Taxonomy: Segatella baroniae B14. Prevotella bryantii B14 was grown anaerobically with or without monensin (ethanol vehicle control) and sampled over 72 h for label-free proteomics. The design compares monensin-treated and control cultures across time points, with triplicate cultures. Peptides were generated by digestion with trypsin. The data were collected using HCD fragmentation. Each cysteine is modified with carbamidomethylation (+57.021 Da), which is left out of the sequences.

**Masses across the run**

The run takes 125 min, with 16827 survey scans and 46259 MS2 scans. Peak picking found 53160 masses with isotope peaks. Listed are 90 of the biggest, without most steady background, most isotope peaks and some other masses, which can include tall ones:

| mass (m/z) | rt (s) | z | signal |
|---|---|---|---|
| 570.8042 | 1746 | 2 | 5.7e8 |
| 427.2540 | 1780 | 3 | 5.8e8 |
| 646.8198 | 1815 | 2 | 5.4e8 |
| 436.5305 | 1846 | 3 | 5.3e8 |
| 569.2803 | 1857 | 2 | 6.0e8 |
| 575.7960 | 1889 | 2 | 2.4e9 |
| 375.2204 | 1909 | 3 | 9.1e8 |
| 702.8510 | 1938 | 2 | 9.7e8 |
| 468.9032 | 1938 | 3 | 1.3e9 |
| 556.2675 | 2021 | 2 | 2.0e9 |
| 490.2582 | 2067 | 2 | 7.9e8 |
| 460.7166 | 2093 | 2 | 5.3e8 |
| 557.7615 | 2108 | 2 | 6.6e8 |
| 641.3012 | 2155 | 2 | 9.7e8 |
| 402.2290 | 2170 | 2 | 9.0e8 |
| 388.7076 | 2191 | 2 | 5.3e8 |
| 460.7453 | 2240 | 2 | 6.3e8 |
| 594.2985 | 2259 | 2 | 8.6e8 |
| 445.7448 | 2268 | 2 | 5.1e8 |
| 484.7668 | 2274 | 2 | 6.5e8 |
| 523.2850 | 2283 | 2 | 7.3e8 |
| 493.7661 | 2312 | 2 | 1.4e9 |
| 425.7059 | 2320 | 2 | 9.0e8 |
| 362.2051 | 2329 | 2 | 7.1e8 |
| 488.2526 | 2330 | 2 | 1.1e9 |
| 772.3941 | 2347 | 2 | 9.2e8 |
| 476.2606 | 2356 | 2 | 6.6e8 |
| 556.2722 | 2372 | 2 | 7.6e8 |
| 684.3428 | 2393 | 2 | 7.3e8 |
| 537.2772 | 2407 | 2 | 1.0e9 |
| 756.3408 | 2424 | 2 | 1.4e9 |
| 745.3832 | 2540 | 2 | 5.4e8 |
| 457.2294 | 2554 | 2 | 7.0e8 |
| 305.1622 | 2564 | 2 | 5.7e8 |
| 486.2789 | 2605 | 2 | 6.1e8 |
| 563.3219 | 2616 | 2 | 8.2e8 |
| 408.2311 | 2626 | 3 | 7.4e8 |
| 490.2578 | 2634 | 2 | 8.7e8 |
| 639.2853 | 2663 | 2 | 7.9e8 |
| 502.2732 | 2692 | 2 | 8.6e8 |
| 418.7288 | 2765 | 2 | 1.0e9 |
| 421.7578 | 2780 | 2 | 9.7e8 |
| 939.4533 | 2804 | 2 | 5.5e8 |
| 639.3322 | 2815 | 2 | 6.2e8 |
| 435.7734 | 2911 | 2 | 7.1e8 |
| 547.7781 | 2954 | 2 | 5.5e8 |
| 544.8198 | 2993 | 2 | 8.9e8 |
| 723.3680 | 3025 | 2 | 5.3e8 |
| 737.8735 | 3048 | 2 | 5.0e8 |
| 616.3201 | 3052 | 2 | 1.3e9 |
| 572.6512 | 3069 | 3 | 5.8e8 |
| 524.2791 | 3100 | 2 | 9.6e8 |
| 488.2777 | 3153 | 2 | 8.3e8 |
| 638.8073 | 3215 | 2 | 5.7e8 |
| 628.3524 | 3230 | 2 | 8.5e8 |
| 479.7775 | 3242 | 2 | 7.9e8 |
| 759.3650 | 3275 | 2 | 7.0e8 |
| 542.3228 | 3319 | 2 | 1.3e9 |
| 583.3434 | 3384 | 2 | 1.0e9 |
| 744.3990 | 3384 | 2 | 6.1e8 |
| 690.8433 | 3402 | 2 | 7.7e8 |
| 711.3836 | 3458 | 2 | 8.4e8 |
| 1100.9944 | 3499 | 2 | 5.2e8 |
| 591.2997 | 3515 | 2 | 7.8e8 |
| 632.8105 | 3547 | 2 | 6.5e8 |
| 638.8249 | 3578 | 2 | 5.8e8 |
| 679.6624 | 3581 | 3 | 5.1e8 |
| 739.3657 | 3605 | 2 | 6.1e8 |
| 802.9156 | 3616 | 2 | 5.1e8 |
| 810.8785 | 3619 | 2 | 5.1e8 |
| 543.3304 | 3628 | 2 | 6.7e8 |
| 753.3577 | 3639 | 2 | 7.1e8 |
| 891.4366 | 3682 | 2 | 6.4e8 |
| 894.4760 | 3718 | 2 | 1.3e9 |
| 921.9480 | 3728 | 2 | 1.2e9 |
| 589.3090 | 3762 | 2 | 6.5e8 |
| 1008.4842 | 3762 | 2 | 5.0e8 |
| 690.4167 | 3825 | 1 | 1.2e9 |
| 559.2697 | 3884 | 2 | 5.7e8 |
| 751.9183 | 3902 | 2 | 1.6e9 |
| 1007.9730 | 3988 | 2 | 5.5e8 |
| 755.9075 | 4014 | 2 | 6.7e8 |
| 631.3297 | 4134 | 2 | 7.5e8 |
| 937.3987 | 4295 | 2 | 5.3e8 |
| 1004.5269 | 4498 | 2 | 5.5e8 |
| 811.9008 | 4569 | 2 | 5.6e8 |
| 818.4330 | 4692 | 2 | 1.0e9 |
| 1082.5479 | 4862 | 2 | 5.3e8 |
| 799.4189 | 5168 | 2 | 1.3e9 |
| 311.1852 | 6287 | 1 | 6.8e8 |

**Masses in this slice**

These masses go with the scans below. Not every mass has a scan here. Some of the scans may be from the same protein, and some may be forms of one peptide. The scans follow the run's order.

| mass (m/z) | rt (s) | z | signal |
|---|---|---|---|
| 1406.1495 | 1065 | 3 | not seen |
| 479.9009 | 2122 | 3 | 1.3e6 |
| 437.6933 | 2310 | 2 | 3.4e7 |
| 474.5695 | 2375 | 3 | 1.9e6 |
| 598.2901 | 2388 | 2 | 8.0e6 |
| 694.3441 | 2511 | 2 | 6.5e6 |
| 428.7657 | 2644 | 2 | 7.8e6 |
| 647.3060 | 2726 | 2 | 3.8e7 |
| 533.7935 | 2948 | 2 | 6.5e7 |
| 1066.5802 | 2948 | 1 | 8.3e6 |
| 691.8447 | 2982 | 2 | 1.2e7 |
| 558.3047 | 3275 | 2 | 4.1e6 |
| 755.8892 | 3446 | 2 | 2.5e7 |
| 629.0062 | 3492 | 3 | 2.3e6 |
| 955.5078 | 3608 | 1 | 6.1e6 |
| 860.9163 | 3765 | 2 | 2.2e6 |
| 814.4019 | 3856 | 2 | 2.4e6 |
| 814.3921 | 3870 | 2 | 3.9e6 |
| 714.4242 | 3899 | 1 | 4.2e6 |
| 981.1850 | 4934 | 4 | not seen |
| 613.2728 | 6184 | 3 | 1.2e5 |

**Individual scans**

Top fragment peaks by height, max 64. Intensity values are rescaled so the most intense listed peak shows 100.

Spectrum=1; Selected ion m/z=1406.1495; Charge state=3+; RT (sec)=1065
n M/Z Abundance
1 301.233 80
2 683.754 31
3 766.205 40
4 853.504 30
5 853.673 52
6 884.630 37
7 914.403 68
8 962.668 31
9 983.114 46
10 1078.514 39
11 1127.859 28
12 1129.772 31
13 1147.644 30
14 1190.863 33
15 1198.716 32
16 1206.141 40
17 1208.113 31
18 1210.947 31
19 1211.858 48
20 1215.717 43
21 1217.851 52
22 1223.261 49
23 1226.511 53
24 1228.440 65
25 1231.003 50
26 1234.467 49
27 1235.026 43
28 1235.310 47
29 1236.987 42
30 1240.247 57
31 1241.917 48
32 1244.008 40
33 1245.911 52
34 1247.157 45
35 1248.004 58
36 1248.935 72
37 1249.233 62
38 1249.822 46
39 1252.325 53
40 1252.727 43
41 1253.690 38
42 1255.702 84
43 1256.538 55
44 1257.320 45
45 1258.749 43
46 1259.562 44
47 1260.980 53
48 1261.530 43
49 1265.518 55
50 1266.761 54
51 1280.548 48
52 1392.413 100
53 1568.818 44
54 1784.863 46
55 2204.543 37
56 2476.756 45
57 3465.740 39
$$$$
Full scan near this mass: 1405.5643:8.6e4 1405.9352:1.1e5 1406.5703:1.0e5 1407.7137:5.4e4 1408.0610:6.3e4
Possible identities: no reliable match

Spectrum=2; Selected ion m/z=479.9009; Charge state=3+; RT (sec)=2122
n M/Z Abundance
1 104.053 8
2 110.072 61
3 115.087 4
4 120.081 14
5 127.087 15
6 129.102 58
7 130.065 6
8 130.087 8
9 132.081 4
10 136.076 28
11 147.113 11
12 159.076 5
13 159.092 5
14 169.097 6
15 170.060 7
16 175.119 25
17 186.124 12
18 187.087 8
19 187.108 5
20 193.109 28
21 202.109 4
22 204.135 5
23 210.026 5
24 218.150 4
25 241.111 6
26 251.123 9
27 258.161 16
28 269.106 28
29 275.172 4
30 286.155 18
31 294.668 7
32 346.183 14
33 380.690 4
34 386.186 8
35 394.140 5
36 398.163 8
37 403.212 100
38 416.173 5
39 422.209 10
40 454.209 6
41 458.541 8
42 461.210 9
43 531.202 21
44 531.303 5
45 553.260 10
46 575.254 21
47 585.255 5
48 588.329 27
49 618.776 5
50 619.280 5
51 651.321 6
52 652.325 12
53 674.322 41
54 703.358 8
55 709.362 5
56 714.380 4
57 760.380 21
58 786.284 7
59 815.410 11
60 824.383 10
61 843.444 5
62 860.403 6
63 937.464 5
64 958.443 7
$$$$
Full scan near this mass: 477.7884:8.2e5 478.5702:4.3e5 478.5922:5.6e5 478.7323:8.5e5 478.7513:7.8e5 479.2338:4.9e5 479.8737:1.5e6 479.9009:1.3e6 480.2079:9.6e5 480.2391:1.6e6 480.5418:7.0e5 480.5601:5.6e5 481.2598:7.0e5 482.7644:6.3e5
Possible identities:
  VDANTLDEASM(ox)KK (good)
Source protein: LemA protein (PBR_0879, D8DW18, Segatella baroniae)
Peak assignments:
| m/z | ion |
|---|---|
| 104.053 | imm. M |
| 129.102 | y1-H2O |
| 130.087 | y1-NH3 |
| 147.113 | y1 |
| 187.108 | a2 |
| 709.362 | y6 |
| 824.383 | y7 |
| 937.464 | y8 |
Another precursor seems to contribute: HMFDM(ox)GDGKPMR [z=3] - y1 175.119, b2 269.106, y3 403.212, b3 416.173, b4 531.202, y4 531.303, y5 588.329, y6 703.358, y7 760.380

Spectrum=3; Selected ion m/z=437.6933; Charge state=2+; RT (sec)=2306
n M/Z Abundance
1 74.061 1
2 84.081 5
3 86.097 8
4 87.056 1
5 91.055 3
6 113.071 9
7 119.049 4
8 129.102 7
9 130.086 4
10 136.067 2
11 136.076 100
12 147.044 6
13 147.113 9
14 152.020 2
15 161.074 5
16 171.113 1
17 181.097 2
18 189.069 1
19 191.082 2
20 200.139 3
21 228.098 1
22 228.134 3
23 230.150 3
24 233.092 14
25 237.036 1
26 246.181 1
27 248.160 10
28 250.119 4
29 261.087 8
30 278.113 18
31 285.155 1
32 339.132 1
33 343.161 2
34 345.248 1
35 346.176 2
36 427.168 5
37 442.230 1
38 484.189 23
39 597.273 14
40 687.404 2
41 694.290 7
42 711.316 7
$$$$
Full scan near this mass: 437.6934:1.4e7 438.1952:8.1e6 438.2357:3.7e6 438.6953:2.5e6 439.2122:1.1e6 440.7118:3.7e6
Possible identities: no peptide assigned

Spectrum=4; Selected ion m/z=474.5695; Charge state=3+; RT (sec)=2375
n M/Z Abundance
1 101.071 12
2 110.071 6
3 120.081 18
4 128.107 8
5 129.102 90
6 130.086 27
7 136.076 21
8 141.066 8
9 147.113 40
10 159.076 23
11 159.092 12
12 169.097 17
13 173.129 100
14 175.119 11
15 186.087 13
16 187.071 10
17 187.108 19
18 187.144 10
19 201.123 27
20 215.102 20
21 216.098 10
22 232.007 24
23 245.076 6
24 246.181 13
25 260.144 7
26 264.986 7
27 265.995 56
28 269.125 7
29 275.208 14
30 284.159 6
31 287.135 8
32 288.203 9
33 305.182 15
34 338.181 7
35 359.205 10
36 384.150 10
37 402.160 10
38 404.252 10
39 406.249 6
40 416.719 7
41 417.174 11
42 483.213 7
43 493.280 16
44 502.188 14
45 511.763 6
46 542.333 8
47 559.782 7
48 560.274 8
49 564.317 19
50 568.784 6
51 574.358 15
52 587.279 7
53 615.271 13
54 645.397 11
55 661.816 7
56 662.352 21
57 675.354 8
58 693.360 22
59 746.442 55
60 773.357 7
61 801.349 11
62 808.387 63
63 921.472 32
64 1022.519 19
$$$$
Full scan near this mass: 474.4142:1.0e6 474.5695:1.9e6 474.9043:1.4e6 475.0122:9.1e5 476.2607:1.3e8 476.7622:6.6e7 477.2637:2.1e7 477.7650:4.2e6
Against scan 2, the neutral mass is about 15.99 Da lighter. The peaks in common include scan 2's y1. Shifted by that mass: that scan's y6 to 693.360, y7 to 808.387, y8 to 921.472.
Possible identities:
  VDANTLDEASMKK (firm)
Source protein: LemA protein (PBR_0879, D8DW18, Segatella baroniae)
Peak assignments:
| m/z | ion |
|---|---|
| 129.102 | y1-H2O |
| 130.086 | y1-NH3 |
| 147.113 | y1 |
| 187.108 | a2 |
| 215.102 | b2 |
| 269.125 | int ANT-H2O |
| 275.208 | y2 |
| 287.135 | int ANT |
| 338.181 | y6-H2O^2 |
| 402.160 | int DANT |
| 406.249 | y3 |
| 493.280 | y4 |
| 511.763 | y9^2 |
| 559.782 | y10-H2O^2 |
| 560.274 | y10-NH3^2 |
| 564.317 | y5 |
| 568.784 | y10^2 |
| 661.816 | y12^2 |
| 675.354 | y6-H2O |
| 693.360 | y6 |
| 808.387 | y7 |
| 921.472 | y8 |
| 1022.519 | y9 |

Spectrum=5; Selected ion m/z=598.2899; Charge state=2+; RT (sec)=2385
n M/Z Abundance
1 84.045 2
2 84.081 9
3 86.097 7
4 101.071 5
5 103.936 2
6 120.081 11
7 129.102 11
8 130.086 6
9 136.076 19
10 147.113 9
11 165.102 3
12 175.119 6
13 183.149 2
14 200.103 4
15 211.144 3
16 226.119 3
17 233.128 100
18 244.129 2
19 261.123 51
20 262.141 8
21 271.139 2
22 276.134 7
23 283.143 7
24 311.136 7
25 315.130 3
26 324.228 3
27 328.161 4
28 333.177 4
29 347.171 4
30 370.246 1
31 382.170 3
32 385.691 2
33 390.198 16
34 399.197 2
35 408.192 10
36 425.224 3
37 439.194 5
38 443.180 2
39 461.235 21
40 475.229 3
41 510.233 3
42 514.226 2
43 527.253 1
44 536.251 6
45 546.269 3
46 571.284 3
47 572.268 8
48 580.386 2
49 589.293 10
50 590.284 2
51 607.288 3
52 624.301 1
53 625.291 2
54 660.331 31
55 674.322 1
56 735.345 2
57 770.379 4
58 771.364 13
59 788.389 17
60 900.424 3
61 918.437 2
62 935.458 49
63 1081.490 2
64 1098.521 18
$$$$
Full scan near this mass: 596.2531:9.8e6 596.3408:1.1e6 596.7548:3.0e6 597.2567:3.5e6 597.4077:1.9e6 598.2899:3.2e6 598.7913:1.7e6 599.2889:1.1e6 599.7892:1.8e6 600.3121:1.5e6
Possible identities:
  PYFQAQAGADK (firm)
Source protein: LemA protein (PBR_0879, D8DW18, Segatella baroniae)
Peak assignments:
| m/z | ion |
|---|---|
| 84.045 | imm. Q-NH3 |
| 84.081 | imm. K-NH3 |
| 101.071 | imm. Q |
| 120.081 | imm. F |
| 129.102 | y1-H2O |
| 130.086 | y1-NH3 |
| 136.076 | imm. Y |
| 147.113 | y1 |
| 200.103 | int QA |
| 233.128 | a2 |
| 244.129 | y2-H2O |
| 261.123 | b2 |
| 262.141 | y2 |
| 271.139 | int AQA |
| 276.134 | int FQ |
| 315.130 | int AGAD |
| 328.161 | int QAQ |
| 333.177 | y3 |
| 347.171 | int FQA |
| 385.691 | y8-H2O^2 |
| 390.198 | y4 |
| 399.197 | int QAQA |
| 408.192 | b3 |
| 461.235 | y5 |
| 475.229 | int FQAQ |
| 510.233 | int YFQA |
| 536.251 | b4 |
| 571.284 | y6-H2O |
| 572.268 | y6-NH3 |
| 589.293 | y6 |
| 607.288 | b5 |
| 660.331 | y7 |
| 735.345 | b6 |
| 770.379 | y8-H2O |
| 771.364 | y8-NH3 |
| 788.389 | y8 |
| 918.437 | y9-NH3 |
| 935.458 | y9 |
| 1081.490 | y10-NH3 |
| 1098.521 | y10 |

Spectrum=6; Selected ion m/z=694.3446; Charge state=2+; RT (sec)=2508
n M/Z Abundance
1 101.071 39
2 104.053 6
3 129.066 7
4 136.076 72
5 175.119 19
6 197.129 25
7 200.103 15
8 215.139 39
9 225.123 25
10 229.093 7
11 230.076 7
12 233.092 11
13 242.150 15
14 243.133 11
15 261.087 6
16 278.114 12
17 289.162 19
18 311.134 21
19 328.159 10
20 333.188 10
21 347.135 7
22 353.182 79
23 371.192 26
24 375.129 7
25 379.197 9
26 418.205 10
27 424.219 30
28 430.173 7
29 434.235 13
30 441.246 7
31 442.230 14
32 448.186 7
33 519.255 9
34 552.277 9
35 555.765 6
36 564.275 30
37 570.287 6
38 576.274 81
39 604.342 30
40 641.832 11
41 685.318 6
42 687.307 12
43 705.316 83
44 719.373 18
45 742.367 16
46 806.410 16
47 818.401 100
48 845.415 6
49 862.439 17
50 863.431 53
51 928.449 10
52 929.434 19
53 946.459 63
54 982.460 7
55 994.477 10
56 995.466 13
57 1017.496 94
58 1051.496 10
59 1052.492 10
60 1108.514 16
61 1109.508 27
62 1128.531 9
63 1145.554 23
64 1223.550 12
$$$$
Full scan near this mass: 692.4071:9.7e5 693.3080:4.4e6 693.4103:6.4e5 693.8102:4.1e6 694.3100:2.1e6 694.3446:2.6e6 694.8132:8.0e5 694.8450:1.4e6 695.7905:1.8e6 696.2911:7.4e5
Possible identities:
  ELQAQLEGTENR (firm)
Source protein: LemA protein (PBR_0879, D8DW18, Segatella baroniae)
Peak assignments:
| m/z | ion |
|---|---|
| 101.071 | imm. Q |
| 175.119 | y1 |
| 200.103 | int QA |
| 215.139 | a2 |
| 225.123 | b2-H2O |
| 242.150 | int LQ |
| 243.133 | b2 |
| 289.162 | y2 |
| 328.159 | int QAQ |
| 353.182 | b3-H2O |
| 371.192 | b3 |
| 418.205 | y3 |
| 424.219 | b4-H2O |
| 441.246 | int LQAQ |
| 442.230 | b4 |
| 519.255 | y4 |
| 552.277 | b5-H2O |
| 564.275 | y10-H2O^2 |
| 570.287 | b5 |
| 576.274 | y5 |
| 687.307 | y6-H2O |
| 705.316 | y6 |
| 818.401 | y7 |
| 928.449 | y8-H2O |
| 929.434 | y8-NH3 |
| 946.459 | y8 |
| 1017.496 | y9 |
| 1128.531 | y10-NH3 |
| 1145.554 | y10 |

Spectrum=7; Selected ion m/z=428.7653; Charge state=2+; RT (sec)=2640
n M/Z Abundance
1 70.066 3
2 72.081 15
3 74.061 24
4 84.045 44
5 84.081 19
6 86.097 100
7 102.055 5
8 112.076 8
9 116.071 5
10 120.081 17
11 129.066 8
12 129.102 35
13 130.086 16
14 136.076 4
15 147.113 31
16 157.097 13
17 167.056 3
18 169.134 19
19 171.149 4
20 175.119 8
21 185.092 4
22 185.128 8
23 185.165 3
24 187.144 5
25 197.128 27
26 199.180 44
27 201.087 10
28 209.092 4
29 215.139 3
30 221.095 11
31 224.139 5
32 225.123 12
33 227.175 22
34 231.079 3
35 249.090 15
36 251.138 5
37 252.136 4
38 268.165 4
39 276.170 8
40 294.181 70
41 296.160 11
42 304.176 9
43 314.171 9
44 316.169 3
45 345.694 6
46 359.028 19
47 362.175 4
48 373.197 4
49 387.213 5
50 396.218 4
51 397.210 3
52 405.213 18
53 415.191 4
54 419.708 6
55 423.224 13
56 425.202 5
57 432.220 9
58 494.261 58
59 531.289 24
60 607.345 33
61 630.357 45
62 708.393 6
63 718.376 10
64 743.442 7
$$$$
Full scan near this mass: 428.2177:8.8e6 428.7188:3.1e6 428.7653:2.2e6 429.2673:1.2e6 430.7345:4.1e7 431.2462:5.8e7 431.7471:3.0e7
Possible identities:
  LLVVQER (firm)
Source protein: LemA protein (PBR_0879, D8DW18, Segatella baroniae)
Peak assignments:
| m/z | ion |
|---|---|
| 72.081 | imm. V |
| 84.045 | imm. E-H2O |
| 86.097 | imm. L/I |
| 102.055 | imm. E |
| 175.119 | y1 |
| 199.180 | a2 |
| 227.175 | b2 |
| 415.191 | y3-NH3 |
| 432.220 | y3 |
| 531.289 | y4 |
| 630.357 | y5 |
| 743.442 | y6 |
Another precursor seems to contribute: M(ox)TLAEFK [z=2] - y1 147.113, b2 249.090, y2 294.181, b3 362.175, y3 423.224, y4 494.261, y5 607.345, y6 708.393

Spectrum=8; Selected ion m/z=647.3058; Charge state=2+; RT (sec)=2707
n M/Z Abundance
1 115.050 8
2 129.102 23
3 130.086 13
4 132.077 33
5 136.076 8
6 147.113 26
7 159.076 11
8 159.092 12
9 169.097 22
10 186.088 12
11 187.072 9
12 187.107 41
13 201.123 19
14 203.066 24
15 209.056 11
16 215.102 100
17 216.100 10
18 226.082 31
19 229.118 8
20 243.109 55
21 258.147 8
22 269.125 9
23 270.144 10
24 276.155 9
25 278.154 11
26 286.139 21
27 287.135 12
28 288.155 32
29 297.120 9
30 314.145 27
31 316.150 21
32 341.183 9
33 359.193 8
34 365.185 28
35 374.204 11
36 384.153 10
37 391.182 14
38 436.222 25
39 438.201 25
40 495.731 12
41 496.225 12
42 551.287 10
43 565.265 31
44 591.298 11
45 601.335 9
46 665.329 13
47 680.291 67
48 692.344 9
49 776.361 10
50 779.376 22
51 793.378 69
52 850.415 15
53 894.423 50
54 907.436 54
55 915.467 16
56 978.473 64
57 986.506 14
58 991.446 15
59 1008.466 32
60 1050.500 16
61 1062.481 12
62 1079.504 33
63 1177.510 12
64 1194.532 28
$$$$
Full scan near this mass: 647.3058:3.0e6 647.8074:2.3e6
Compared with scan 4, this peptide measures about 128.09 Da lighter. Shared peaks include scan 4's b2 and y1. Shifted by that mass: that scan's y3 to 278.154 (y2 here), y4 to 365.185 (y3 here), y5 to 436.222 (y4 here), y6 to 565.265 (y5 here), y7 to 680.291 (y6 here).
Possible identities:
  VDANTLDEASMK (firm)
Source protein: LemA protein (PBR_0879, D8DW18, Segatella baroniae)
Peak assignments:
| m/z | ion |
|---|---|
| 129.102 | y1-H2O |
| 130.086 | y1-NH3 |
| 147.113 | y1 |
| 159.076 | int AS |
| 186.088 | int AN |
| 187.072 | int DA |
| 187.107 | a2 |
| 201.123 | int LD-CO |
| 215.102 | b2 |
| 216.100 | int NT |
| 229.118 | int LD |
| 258.147 | a3 |
| 269.125 | int ANT-H2O |
| 278.154 | y2 |
| 286.139 | b3 |
| 287.135 | int ANT |
| 365.185 | y3 |
| 436.222 | y4 |
| 495.731 | y9-H2O^2 |
| 496.225 | y9-NH3^2 |
| 565.265 | y5 |
| 680.291 | y6 |
| 793.378 | y7 |
| 894.423 | y8 |
| 991.446 | y9-NH3 |
| 1008.466 | y9 |
| 1062.481 | y10-NH3 |
| 1079.504 | y10 |
| 1177.510 | y11-NH3 |
| 1194.532 | y11 |
Another precursor seems to contribute: NQAWQNIGSM(ox)K [z=2] - b2 243.109, b3 314.145, y4 438.201, y5 551.287, y6 665.329, y9 1050.500

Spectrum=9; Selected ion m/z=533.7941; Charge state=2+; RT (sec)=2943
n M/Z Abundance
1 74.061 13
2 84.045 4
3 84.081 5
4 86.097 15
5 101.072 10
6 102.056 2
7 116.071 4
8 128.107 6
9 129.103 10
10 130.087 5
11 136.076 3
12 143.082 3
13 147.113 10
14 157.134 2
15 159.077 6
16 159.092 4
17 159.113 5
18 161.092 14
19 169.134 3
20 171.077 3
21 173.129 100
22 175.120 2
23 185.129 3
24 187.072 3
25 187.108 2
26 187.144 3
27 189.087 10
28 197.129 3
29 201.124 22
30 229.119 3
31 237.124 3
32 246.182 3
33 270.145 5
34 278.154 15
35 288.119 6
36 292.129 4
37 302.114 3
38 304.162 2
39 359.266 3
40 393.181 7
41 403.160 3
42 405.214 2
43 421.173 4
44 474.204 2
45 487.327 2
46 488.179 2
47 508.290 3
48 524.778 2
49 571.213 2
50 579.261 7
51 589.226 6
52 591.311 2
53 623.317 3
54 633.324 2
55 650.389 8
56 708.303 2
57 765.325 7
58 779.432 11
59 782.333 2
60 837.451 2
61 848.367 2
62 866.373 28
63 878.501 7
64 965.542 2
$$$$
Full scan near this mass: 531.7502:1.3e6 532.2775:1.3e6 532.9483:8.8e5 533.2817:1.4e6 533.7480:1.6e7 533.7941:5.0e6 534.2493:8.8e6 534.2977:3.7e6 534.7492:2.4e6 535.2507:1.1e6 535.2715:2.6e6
Possible identities:
  TSVEYQLVK (firm)
Source protein: Uncharacterized protein (PBR_1423, D8DVY6, Segatella baroniae)
Peak assignments:
| m/z | ion |
|---|---|
| 74.061 | a1 |
| 84.045 | imm. E-H2O |
| 84.081 | imm. K-NH3 |
| 86.097 | imm. L/I |
| 101.072 | imm. Q |
| 102.056 | imm. E |
| 129.103 | y1-H2O |
| 130.087 | y1-NH3 |
| 136.076 | imm. Y |
| 147.113 | y1 |
| 161.092 | a2 |
| 171.077 | b2-H2O |
| 189.087 | b2 |
| 246.182 | y2 |
| 270.145 | b3-H2O |
| 359.266 | y3 |
| 403.160 | int EYQ-H2O |
| 405.214 | int YQL |
| 421.173 | int EYQ |
| 487.327 | y4 |
| 650.389 | y5 |
| 779.432 | y6 |
| 878.501 | y7 |
| 965.542 | y8 |

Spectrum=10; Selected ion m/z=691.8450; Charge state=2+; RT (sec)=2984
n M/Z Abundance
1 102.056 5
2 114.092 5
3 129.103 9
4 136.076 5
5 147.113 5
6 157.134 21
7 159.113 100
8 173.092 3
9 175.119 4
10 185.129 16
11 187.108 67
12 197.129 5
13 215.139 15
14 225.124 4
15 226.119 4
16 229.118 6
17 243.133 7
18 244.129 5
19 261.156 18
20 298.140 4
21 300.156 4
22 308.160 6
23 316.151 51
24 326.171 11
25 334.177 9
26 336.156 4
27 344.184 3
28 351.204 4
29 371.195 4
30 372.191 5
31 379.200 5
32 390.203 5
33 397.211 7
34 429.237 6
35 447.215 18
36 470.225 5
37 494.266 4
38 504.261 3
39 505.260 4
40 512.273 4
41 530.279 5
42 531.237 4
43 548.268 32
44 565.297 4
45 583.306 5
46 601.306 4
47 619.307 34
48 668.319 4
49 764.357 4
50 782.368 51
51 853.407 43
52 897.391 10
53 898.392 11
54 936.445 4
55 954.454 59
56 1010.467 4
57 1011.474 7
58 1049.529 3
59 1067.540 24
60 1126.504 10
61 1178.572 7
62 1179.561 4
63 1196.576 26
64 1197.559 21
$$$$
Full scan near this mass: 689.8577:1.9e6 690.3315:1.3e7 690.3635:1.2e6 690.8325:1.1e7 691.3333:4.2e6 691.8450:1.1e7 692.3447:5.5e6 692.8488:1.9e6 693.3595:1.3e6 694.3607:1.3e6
Possible identities:
  SVELTAYATGENK (firm)
Source protein: Uncharacterized protein (PBR_1423, D8DVY6, Segatella baroniae)
Peak assignments:
| m/z | ion |
|---|---|
| 102.056 | imm. E |
| 129.103 | y1-H2O |
| 136.076 | imm. Y |
| 147.113 | y1 |
| 159.113 | a2 |
| 173.092 | int TA |
| 187.108 | b2 |
| 197.129 | int LT-H2O |
| 215.139 | int LT |
| 225.124 | int EL-H2O |
| 229.118 | int VE |
| 243.133 | int EL |
| 244.129 | y2-NH3 |
| 261.156 | y2 |
| 298.140 | b3-H2O |
| 316.151 | b3 |
| 326.171 | int ELT-H2O |
| 336.156 | int TAY |
| 344.184 | int ELT |
| 372.191 | y3-H2O |
| 390.203 | y3 |
| 429.237 | b4 |
| 512.273 | b5-H2O |
| 530.279 | b5 |
| 531.237 | y5-NH3 |
| 548.268 | y5 |
| 583.306 | b6-H2O |
| 619.307 | y6 |
| 764.357 | y7-H2O |
| 782.368 | y7 |
| 853.407 | y8 |
| 936.445 | y9-H2O |
| 954.454 | y9 |
| 1049.529 | y10-H2O |
| 1067.540 | y10 |
| 1178.572 | y11-H2O |
| 1179.561 | y11-NH3 |
| 1196.576 | y11 |

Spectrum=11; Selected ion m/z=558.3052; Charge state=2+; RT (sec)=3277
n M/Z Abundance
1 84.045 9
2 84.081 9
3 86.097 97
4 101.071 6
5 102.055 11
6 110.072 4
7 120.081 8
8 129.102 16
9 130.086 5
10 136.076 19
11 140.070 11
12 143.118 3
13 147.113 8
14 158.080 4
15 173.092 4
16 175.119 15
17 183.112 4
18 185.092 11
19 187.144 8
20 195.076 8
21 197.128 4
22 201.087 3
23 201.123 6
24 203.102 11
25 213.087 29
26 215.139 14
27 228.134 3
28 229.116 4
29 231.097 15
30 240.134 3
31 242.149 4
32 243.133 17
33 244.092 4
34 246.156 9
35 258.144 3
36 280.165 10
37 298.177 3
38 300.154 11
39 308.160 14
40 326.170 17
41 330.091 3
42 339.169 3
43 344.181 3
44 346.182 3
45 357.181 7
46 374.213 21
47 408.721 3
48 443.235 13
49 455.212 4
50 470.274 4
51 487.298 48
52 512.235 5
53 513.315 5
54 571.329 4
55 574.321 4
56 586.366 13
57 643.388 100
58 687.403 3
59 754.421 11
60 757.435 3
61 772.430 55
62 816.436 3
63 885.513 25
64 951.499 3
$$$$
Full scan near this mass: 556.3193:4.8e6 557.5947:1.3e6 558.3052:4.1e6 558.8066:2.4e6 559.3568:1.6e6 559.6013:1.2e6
Possible identities:
  ETLEGVIQAR (firm)
Source protein: LemA protein (PBR_0879, D8DW18, Segatella baroniae)
Peak assignments:
| m/z | ion |
|---|---|
| 84.045 | imm. E-H2O |
| 86.097 | imm. L/I |
| 101.071 | imm. Q |
| 102.055 | a1 |
| 175.119 | y1 |
| 187.144 | int TL-CO |
| 197.128 | int TL-H2O |
| 203.102 | a2 |
| 213.087 | b2-H2O |
| 215.139 | int TL |
| 231.097 | b2 |
| 242.149 | int IQ |
| 243.133 | int LE |
| 246.156 | y2 |
| 300.154 | int LEG |
| 326.170 | b3-H2O |
| 344.181 | b3 |
| 374.213 | y3 |
| 455.212 | b4-H2O |
| 470.274 | y4-NH3 |
| 487.298 | y4 |
| 512.235 | b5-H2O |
| 586.366 | y5 |
| 643.388 | y6 |
| 754.421 | y7-H2O |
| 772.430 | y7 |
| 885.513 | y8 |

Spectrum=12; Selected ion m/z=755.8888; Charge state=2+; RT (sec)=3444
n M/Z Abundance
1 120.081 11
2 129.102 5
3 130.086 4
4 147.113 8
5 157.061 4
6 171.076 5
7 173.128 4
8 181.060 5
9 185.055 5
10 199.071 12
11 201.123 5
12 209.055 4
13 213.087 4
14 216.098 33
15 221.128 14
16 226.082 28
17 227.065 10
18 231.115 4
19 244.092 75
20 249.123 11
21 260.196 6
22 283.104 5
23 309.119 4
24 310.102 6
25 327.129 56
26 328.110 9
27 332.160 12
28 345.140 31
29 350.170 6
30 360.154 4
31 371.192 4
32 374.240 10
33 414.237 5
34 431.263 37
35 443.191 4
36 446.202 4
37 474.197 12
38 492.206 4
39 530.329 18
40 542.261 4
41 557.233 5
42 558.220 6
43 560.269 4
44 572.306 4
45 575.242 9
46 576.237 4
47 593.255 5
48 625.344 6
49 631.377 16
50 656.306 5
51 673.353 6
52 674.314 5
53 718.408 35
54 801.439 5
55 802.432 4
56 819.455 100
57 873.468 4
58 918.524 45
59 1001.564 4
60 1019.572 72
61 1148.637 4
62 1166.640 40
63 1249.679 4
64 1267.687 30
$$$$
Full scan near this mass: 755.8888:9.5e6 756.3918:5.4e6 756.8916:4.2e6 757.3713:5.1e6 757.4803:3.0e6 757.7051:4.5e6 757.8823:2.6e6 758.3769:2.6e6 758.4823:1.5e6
Possible identities:
  NETFTVTSTVGNIK (firm)
Source protein: Uncharacterized protein (PBR_1423, D8DVY6, Segatella baroniae)
Peak assignments:
| m/z | ion |
|---|---|
| 120.081 | imm. F |
| 129.102 | y1-H2O |
| 130.086 | y1-NH3 |
| 147.113 | y1 |
| 173.128 | int TV-CO |
| 201.123 | int TV |
| 216.098 | a2 |
| 221.128 | int TF-CO |
| 226.082 | b2-H2O |
| 227.065 | b2-NH3 |
| 244.092 | b2 |
| 249.123 | int TF |
| 260.196 | y2 |
| 327.129 | b3-H2O |
| 328.110 | b3-NH3 |
| 332.160 | int TFT-H2O |
| 345.140 | b3 |
| 350.170 | int TFT |
| 374.240 | y3 |
| 414.237 | y4-NH3 |
| 431.263 | y4 |
| 474.197 | b4-H2O |
| 492.206 | b4 |
| 530.329 | y5 |
| 575.242 | b5-H2O |
| 593.255 | b5 |
| 625.344 | y12-H2O^2 |
| 631.377 | y6 |
| 674.314 | b6-H2O |
| 718.408 | y7 |
| 801.439 | y8-H2O |
| 802.432 | y8-NH3 |
| 819.455 | y8 |
| 918.524 | y9 |
| 1001.564 | y10-H2O |
| 1019.572 | y10 |
| 1148.637 | y11-H2O |
| 1166.640 | y11 |
| 1249.679 | y12-H2O |
| 1267.687 | y12 |

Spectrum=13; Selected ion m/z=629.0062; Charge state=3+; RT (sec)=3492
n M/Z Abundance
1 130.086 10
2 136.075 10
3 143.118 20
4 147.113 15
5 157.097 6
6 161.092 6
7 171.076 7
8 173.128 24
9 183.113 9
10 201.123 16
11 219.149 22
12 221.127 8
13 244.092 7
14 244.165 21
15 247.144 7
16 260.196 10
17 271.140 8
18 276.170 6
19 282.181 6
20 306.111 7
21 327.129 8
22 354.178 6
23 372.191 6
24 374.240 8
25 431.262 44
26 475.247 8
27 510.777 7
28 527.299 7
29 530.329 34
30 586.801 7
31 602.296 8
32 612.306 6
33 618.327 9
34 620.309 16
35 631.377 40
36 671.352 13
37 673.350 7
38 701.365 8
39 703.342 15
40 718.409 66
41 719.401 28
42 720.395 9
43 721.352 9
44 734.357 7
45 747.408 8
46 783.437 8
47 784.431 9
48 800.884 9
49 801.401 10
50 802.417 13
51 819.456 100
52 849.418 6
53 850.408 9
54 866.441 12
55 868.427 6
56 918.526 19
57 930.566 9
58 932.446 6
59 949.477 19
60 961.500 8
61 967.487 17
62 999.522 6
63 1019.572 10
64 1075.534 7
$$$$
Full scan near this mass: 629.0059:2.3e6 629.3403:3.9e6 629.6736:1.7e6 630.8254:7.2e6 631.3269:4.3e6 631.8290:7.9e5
Relative to scan 12, this peptide measures about 374.23 Da heavier. Recurring here: scan 12's y3, y4, y5, y6, y7, y8, y9 and y10. Moved by the same mass: that scan's b2 to 618.327 (b5 here), b4 to 866.441 (b7 here), b5 to 967.487 (b8 here).
Possible identities:
  VFKNETFTVTSTVGNIK (firm)
Source protein: Uncharacterized protein (PBR_1423, D8DVY6, Segatella baroniae)
Peak assignments:
| m/z | ion |
|---|---|
| 130.086 | y1-NH3 |
| 147.113 | y1 |
| 157.097 | int VG |
| 173.128 | int TV-CO |
| 183.113 | int TV-H2O |
| 201.123 | int TV |
| 219.149 | a2 |
| 244.092 | int NE |
| 247.144 | b2 |
| 260.196 | y2 |
| 271.140 | int VGN |
| 276.170 | int FK |
| 374.240 | y3 |
| 431.262 | y4 |
| 475.247 | b8-H2O^2 |
| 530.329 | y5 |
| 618.327 | b5 |
| 631.377 | y6 |
| 701.365 | b6-H2O |
| 718.409 | y7 |
| 819.456 | y8 |
| 849.418 | b7-NH3 |
| 866.441 | b7 |
| 918.526 | y9 |
| 949.477 | b8-H2O |
| 967.487 | b8 |
| 1019.572 | y10 |

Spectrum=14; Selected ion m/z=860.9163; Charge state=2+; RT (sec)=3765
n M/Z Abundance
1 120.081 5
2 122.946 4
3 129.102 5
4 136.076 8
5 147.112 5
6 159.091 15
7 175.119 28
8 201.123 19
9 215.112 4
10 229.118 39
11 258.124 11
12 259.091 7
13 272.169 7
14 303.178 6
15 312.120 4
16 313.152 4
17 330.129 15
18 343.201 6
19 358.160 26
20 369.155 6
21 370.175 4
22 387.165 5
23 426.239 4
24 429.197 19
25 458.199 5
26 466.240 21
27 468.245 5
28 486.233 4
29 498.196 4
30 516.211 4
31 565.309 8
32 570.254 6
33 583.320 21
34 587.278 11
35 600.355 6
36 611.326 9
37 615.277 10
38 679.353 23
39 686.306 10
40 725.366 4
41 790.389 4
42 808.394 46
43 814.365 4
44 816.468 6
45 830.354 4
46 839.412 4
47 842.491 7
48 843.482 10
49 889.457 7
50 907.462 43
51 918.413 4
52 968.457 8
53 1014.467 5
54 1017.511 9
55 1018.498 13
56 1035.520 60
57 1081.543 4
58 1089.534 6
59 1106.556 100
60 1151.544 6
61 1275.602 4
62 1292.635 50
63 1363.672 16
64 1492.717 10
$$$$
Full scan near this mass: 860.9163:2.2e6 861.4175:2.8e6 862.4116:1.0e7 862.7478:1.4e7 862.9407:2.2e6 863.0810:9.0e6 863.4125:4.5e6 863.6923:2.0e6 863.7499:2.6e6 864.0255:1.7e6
Possible identities:
  VEEAWAQVENVYQR (firm)
Source protein: LemA protein (PBR_0879, D8DW18, Segatella baroniae)
Peak assignments:
| m/z | ion |
|---|---|
| 136.076 | imm. Y |
| 159.091 | imm. W |
| 175.119 | y1 |
| 201.123 | a2 |
| 229.118 | b2 |
| 258.124 | int AW |
| 259.091 | int EE |
| 303.178 | y2 |
| 312.120 | int EEA-H2O |
| 330.129 | int EEA |
| 358.160 | b3 |
| 369.155 | int EAW-H2O |
| 387.165 | int EAW |
| 429.197 | b4 |
| 466.240 | y3 |
| 516.211 | int EEAW |
| 565.309 | y4 |
| 587.278 | a5 |
| 615.277 | b5 |
| 679.353 | y5 |
| 790.389 | y6-H2O |
| 808.394 | y6 |
| 814.365 | b7 |
| 889.457 | y7-H2O |
| 907.462 | y7 |
| 1017.511 | y8-H2O |
| 1018.498 | y8-NH3 |
| 1035.520 | y8 |
| 1089.534 | y9-NH3 |
| 1106.556 | y9 |
| 1275.602 | y10-NH3 |
| 1292.635 | y10 |
| 1363.672 | y11 |
| 1492.717 | y12 |

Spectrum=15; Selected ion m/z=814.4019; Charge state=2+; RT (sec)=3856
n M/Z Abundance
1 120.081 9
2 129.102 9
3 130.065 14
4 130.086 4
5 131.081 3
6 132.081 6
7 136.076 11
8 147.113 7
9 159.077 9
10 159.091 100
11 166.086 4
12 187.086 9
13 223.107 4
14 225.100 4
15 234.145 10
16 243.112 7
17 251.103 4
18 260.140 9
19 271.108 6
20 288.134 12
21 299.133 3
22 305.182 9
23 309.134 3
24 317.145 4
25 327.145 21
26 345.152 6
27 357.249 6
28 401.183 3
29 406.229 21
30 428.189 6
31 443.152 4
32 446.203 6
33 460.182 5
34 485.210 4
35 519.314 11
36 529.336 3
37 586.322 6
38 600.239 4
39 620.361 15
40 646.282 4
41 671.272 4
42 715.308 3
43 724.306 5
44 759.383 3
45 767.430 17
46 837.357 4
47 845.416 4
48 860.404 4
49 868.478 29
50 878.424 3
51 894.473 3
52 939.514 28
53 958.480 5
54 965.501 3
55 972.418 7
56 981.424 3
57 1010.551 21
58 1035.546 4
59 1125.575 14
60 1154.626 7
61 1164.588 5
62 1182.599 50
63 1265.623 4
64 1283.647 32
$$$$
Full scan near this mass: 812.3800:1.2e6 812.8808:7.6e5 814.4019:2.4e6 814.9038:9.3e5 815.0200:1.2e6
Possible identities:
  GTWTGDAATFTLTASK (firm)
Source protein: Uncharacterized protein (PBR_1423, D8DVY6, Segatella baroniae)
Peak assignments:
| m/z | ion |
|---|---|
| 120.081 | imm. F |
| 129.102 | y1-H2O |
| 130.086 | y1-NH3 |
| 131.081 | a2 |
| 147.113 | y1 |
| 159.077 | b2 |
| 159.091 | imm. W |
| 234.145 | y2 |
| 260.140 | int TW-CO |
| 288.134 | int TW |
| 305.182 | y3 |
| 327.145 | b3-H2O |
| 345.152 | b3 |
| 406.229 | y4 |
| 428.189 | b4-H2O |
| 446.203 | b4 |
| 460.182 | int WTGD |
| 485.210 | b5-H2O |
| 519.314 | y5 |
| 600.239 | b6-H2O |
| 620.361 | y6 |
| 671.272 | b7-H2O |
| 767.430 | y7 |
| 868.478 | y8 |
| 939.514 | y9 |
| 1010.551 | y10 |
| 1125.575 | y11 |
| 1164.588 | y12-H2O |
| 1182.599 | y12 |
| 1283.647 | y13 |

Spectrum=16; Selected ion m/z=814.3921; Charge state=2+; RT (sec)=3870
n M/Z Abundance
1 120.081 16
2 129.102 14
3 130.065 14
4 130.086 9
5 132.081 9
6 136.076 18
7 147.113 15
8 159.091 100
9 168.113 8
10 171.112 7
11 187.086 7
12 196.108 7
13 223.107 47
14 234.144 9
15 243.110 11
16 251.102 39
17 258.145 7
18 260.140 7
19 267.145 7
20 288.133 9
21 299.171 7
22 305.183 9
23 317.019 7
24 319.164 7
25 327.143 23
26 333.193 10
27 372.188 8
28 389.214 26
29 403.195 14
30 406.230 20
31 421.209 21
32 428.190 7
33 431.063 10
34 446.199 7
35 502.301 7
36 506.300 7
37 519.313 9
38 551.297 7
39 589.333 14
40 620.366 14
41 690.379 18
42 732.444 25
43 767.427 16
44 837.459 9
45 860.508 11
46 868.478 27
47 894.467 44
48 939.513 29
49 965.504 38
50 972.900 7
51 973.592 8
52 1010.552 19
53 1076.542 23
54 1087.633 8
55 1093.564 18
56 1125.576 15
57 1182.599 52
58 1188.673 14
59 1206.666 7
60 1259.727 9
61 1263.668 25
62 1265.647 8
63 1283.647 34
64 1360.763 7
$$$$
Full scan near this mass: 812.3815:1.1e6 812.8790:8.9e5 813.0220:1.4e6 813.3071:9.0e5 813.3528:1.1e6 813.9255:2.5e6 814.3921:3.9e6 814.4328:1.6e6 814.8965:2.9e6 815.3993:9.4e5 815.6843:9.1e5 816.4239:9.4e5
Same precursor as scan 15 and at about the same time. The peaks in common include that scan's y6, y7, y8, y9, y10, y11, y12 and y13.
Possible identities:
  GTWTGDAATFTLTASK (good)
Source protein: Uncharacterized protein (PBR_1423, D8DVY6, Segatella baroniae)
Peak assignments:
| m/z | ion |
|---|---|
| 120.081 | imm. F |
| 129.102 | y1-H2O |
| 130.086 | y1-NH3 |
| 147.113 | y1 |
| 159.091 | imm. W |
| 234.144 | y2 |
| 260.140 | int TW-CO |
| 288.133 | int TW |
| 305.183 | y3 |
| 327.143 | b3-H2O |
| 406.230 | y4 |
| 421.209 | int ATFT |
| 428.190 | b4-H2O |
| 446.199 | b4 |
| 519.313 | y5 |
| 620.366 | y6 |
| 767.427 | y7 |
| 868.478 | y8 |
| 939.513 | y9 |
| 1010.552 | y10 |
| 1125.576 | y11 |
| 1182.599 | y12 |
| 1265.647 | y13-H2O |
| 1283.647 | y13 |

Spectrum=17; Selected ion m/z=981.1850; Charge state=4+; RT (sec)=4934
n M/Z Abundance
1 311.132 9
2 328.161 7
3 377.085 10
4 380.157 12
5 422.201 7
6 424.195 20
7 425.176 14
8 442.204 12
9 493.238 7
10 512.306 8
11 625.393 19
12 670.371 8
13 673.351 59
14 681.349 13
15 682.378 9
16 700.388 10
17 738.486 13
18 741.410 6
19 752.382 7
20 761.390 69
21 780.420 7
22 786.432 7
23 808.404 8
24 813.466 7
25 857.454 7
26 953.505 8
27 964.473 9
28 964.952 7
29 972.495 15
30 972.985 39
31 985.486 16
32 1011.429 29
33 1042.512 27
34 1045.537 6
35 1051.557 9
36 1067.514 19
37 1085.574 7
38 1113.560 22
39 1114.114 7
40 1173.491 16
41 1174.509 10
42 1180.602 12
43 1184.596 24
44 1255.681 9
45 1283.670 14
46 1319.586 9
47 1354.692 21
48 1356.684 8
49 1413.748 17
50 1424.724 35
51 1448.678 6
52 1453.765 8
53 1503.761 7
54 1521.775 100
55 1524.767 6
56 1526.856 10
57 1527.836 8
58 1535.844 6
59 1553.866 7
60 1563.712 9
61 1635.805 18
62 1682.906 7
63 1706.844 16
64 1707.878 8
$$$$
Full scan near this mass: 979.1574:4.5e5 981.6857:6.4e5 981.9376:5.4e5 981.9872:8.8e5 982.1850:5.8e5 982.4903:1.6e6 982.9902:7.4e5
Possible identities: none found

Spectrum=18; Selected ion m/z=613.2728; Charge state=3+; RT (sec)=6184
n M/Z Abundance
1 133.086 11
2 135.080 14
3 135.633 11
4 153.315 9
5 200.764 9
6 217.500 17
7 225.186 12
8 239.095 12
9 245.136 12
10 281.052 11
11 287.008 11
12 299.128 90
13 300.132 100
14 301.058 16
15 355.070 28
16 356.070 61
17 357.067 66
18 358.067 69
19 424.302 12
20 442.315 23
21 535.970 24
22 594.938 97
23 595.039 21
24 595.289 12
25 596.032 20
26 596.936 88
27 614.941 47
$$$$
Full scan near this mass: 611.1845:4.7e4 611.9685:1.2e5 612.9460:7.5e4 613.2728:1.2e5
Possible identities: not identified

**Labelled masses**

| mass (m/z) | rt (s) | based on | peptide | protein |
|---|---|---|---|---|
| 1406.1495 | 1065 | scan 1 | unknown | - |
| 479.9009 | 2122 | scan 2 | VDANTLDEASM(ox)KK | LemA protein (D8DW18) |
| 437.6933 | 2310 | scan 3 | unknown | - |
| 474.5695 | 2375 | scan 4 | VDANTLDEASMKK | LemA protein (D8DW18) |
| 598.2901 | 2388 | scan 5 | PYFQAQAGADK | LemA protein (D8DW18) |
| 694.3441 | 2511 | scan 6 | ELQAQLEGTENR | LemA protein (D8DW18) |
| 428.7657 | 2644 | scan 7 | LLVVQER | LemA protein (D8DW18) |
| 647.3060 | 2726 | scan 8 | VDANTLDEASMK | LemA protein (D8DW18) |
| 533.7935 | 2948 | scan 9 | TSVEYQLVK | Uncharacterized protein (D8DVY6) |
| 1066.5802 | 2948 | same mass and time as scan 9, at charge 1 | TSVEYQLVK | Uncharacterized protein (D8DVY6) |
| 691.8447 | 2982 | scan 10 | SVELTAYATGENK | Uncharacterized protein (D8DVY6) |
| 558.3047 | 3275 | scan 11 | ETLEGVIQAR | LemA protein (D8DW18) |
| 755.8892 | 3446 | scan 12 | NETFTVTSTVGNIK | Uncharacterized protein (D8DVY6) |
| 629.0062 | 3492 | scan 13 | VFKNETFTVTSTVGNIK | Uncharacterized protein (D8DVY6) |
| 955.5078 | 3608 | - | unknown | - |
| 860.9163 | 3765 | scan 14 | VEEAWAQVENVYQR | LemA protein (D8DW18) |
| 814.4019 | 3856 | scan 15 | GTWTGDAATFTLTASK | Uncharacterized protein (D8DVY6) |
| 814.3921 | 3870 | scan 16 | GTWTGDAATFTLTASK | Uncharacterized protein (D8DVY6) |
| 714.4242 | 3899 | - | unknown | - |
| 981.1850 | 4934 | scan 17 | unknown | - |
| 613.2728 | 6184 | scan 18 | unknown | - |

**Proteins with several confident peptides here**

- Scans 2, 4, 5, 6, 7, 8, 11 and 14: 7 peptides of LemA protein (PBR_0879, D8DW18, Segatella baroniae). These scans cover residues 33-46, 67-76, 84-96, 111-117, 129-140 and 177-187 of its 194 residues.
- Scans 9, 10, 12, 13, 15 and 16: 5 peptides of Uncharacterized protein (PBR_1423, D8DVY6, Segatella baroniae). These scans cover residues 30-38, 57-86 and 109-124 of its 184 residues.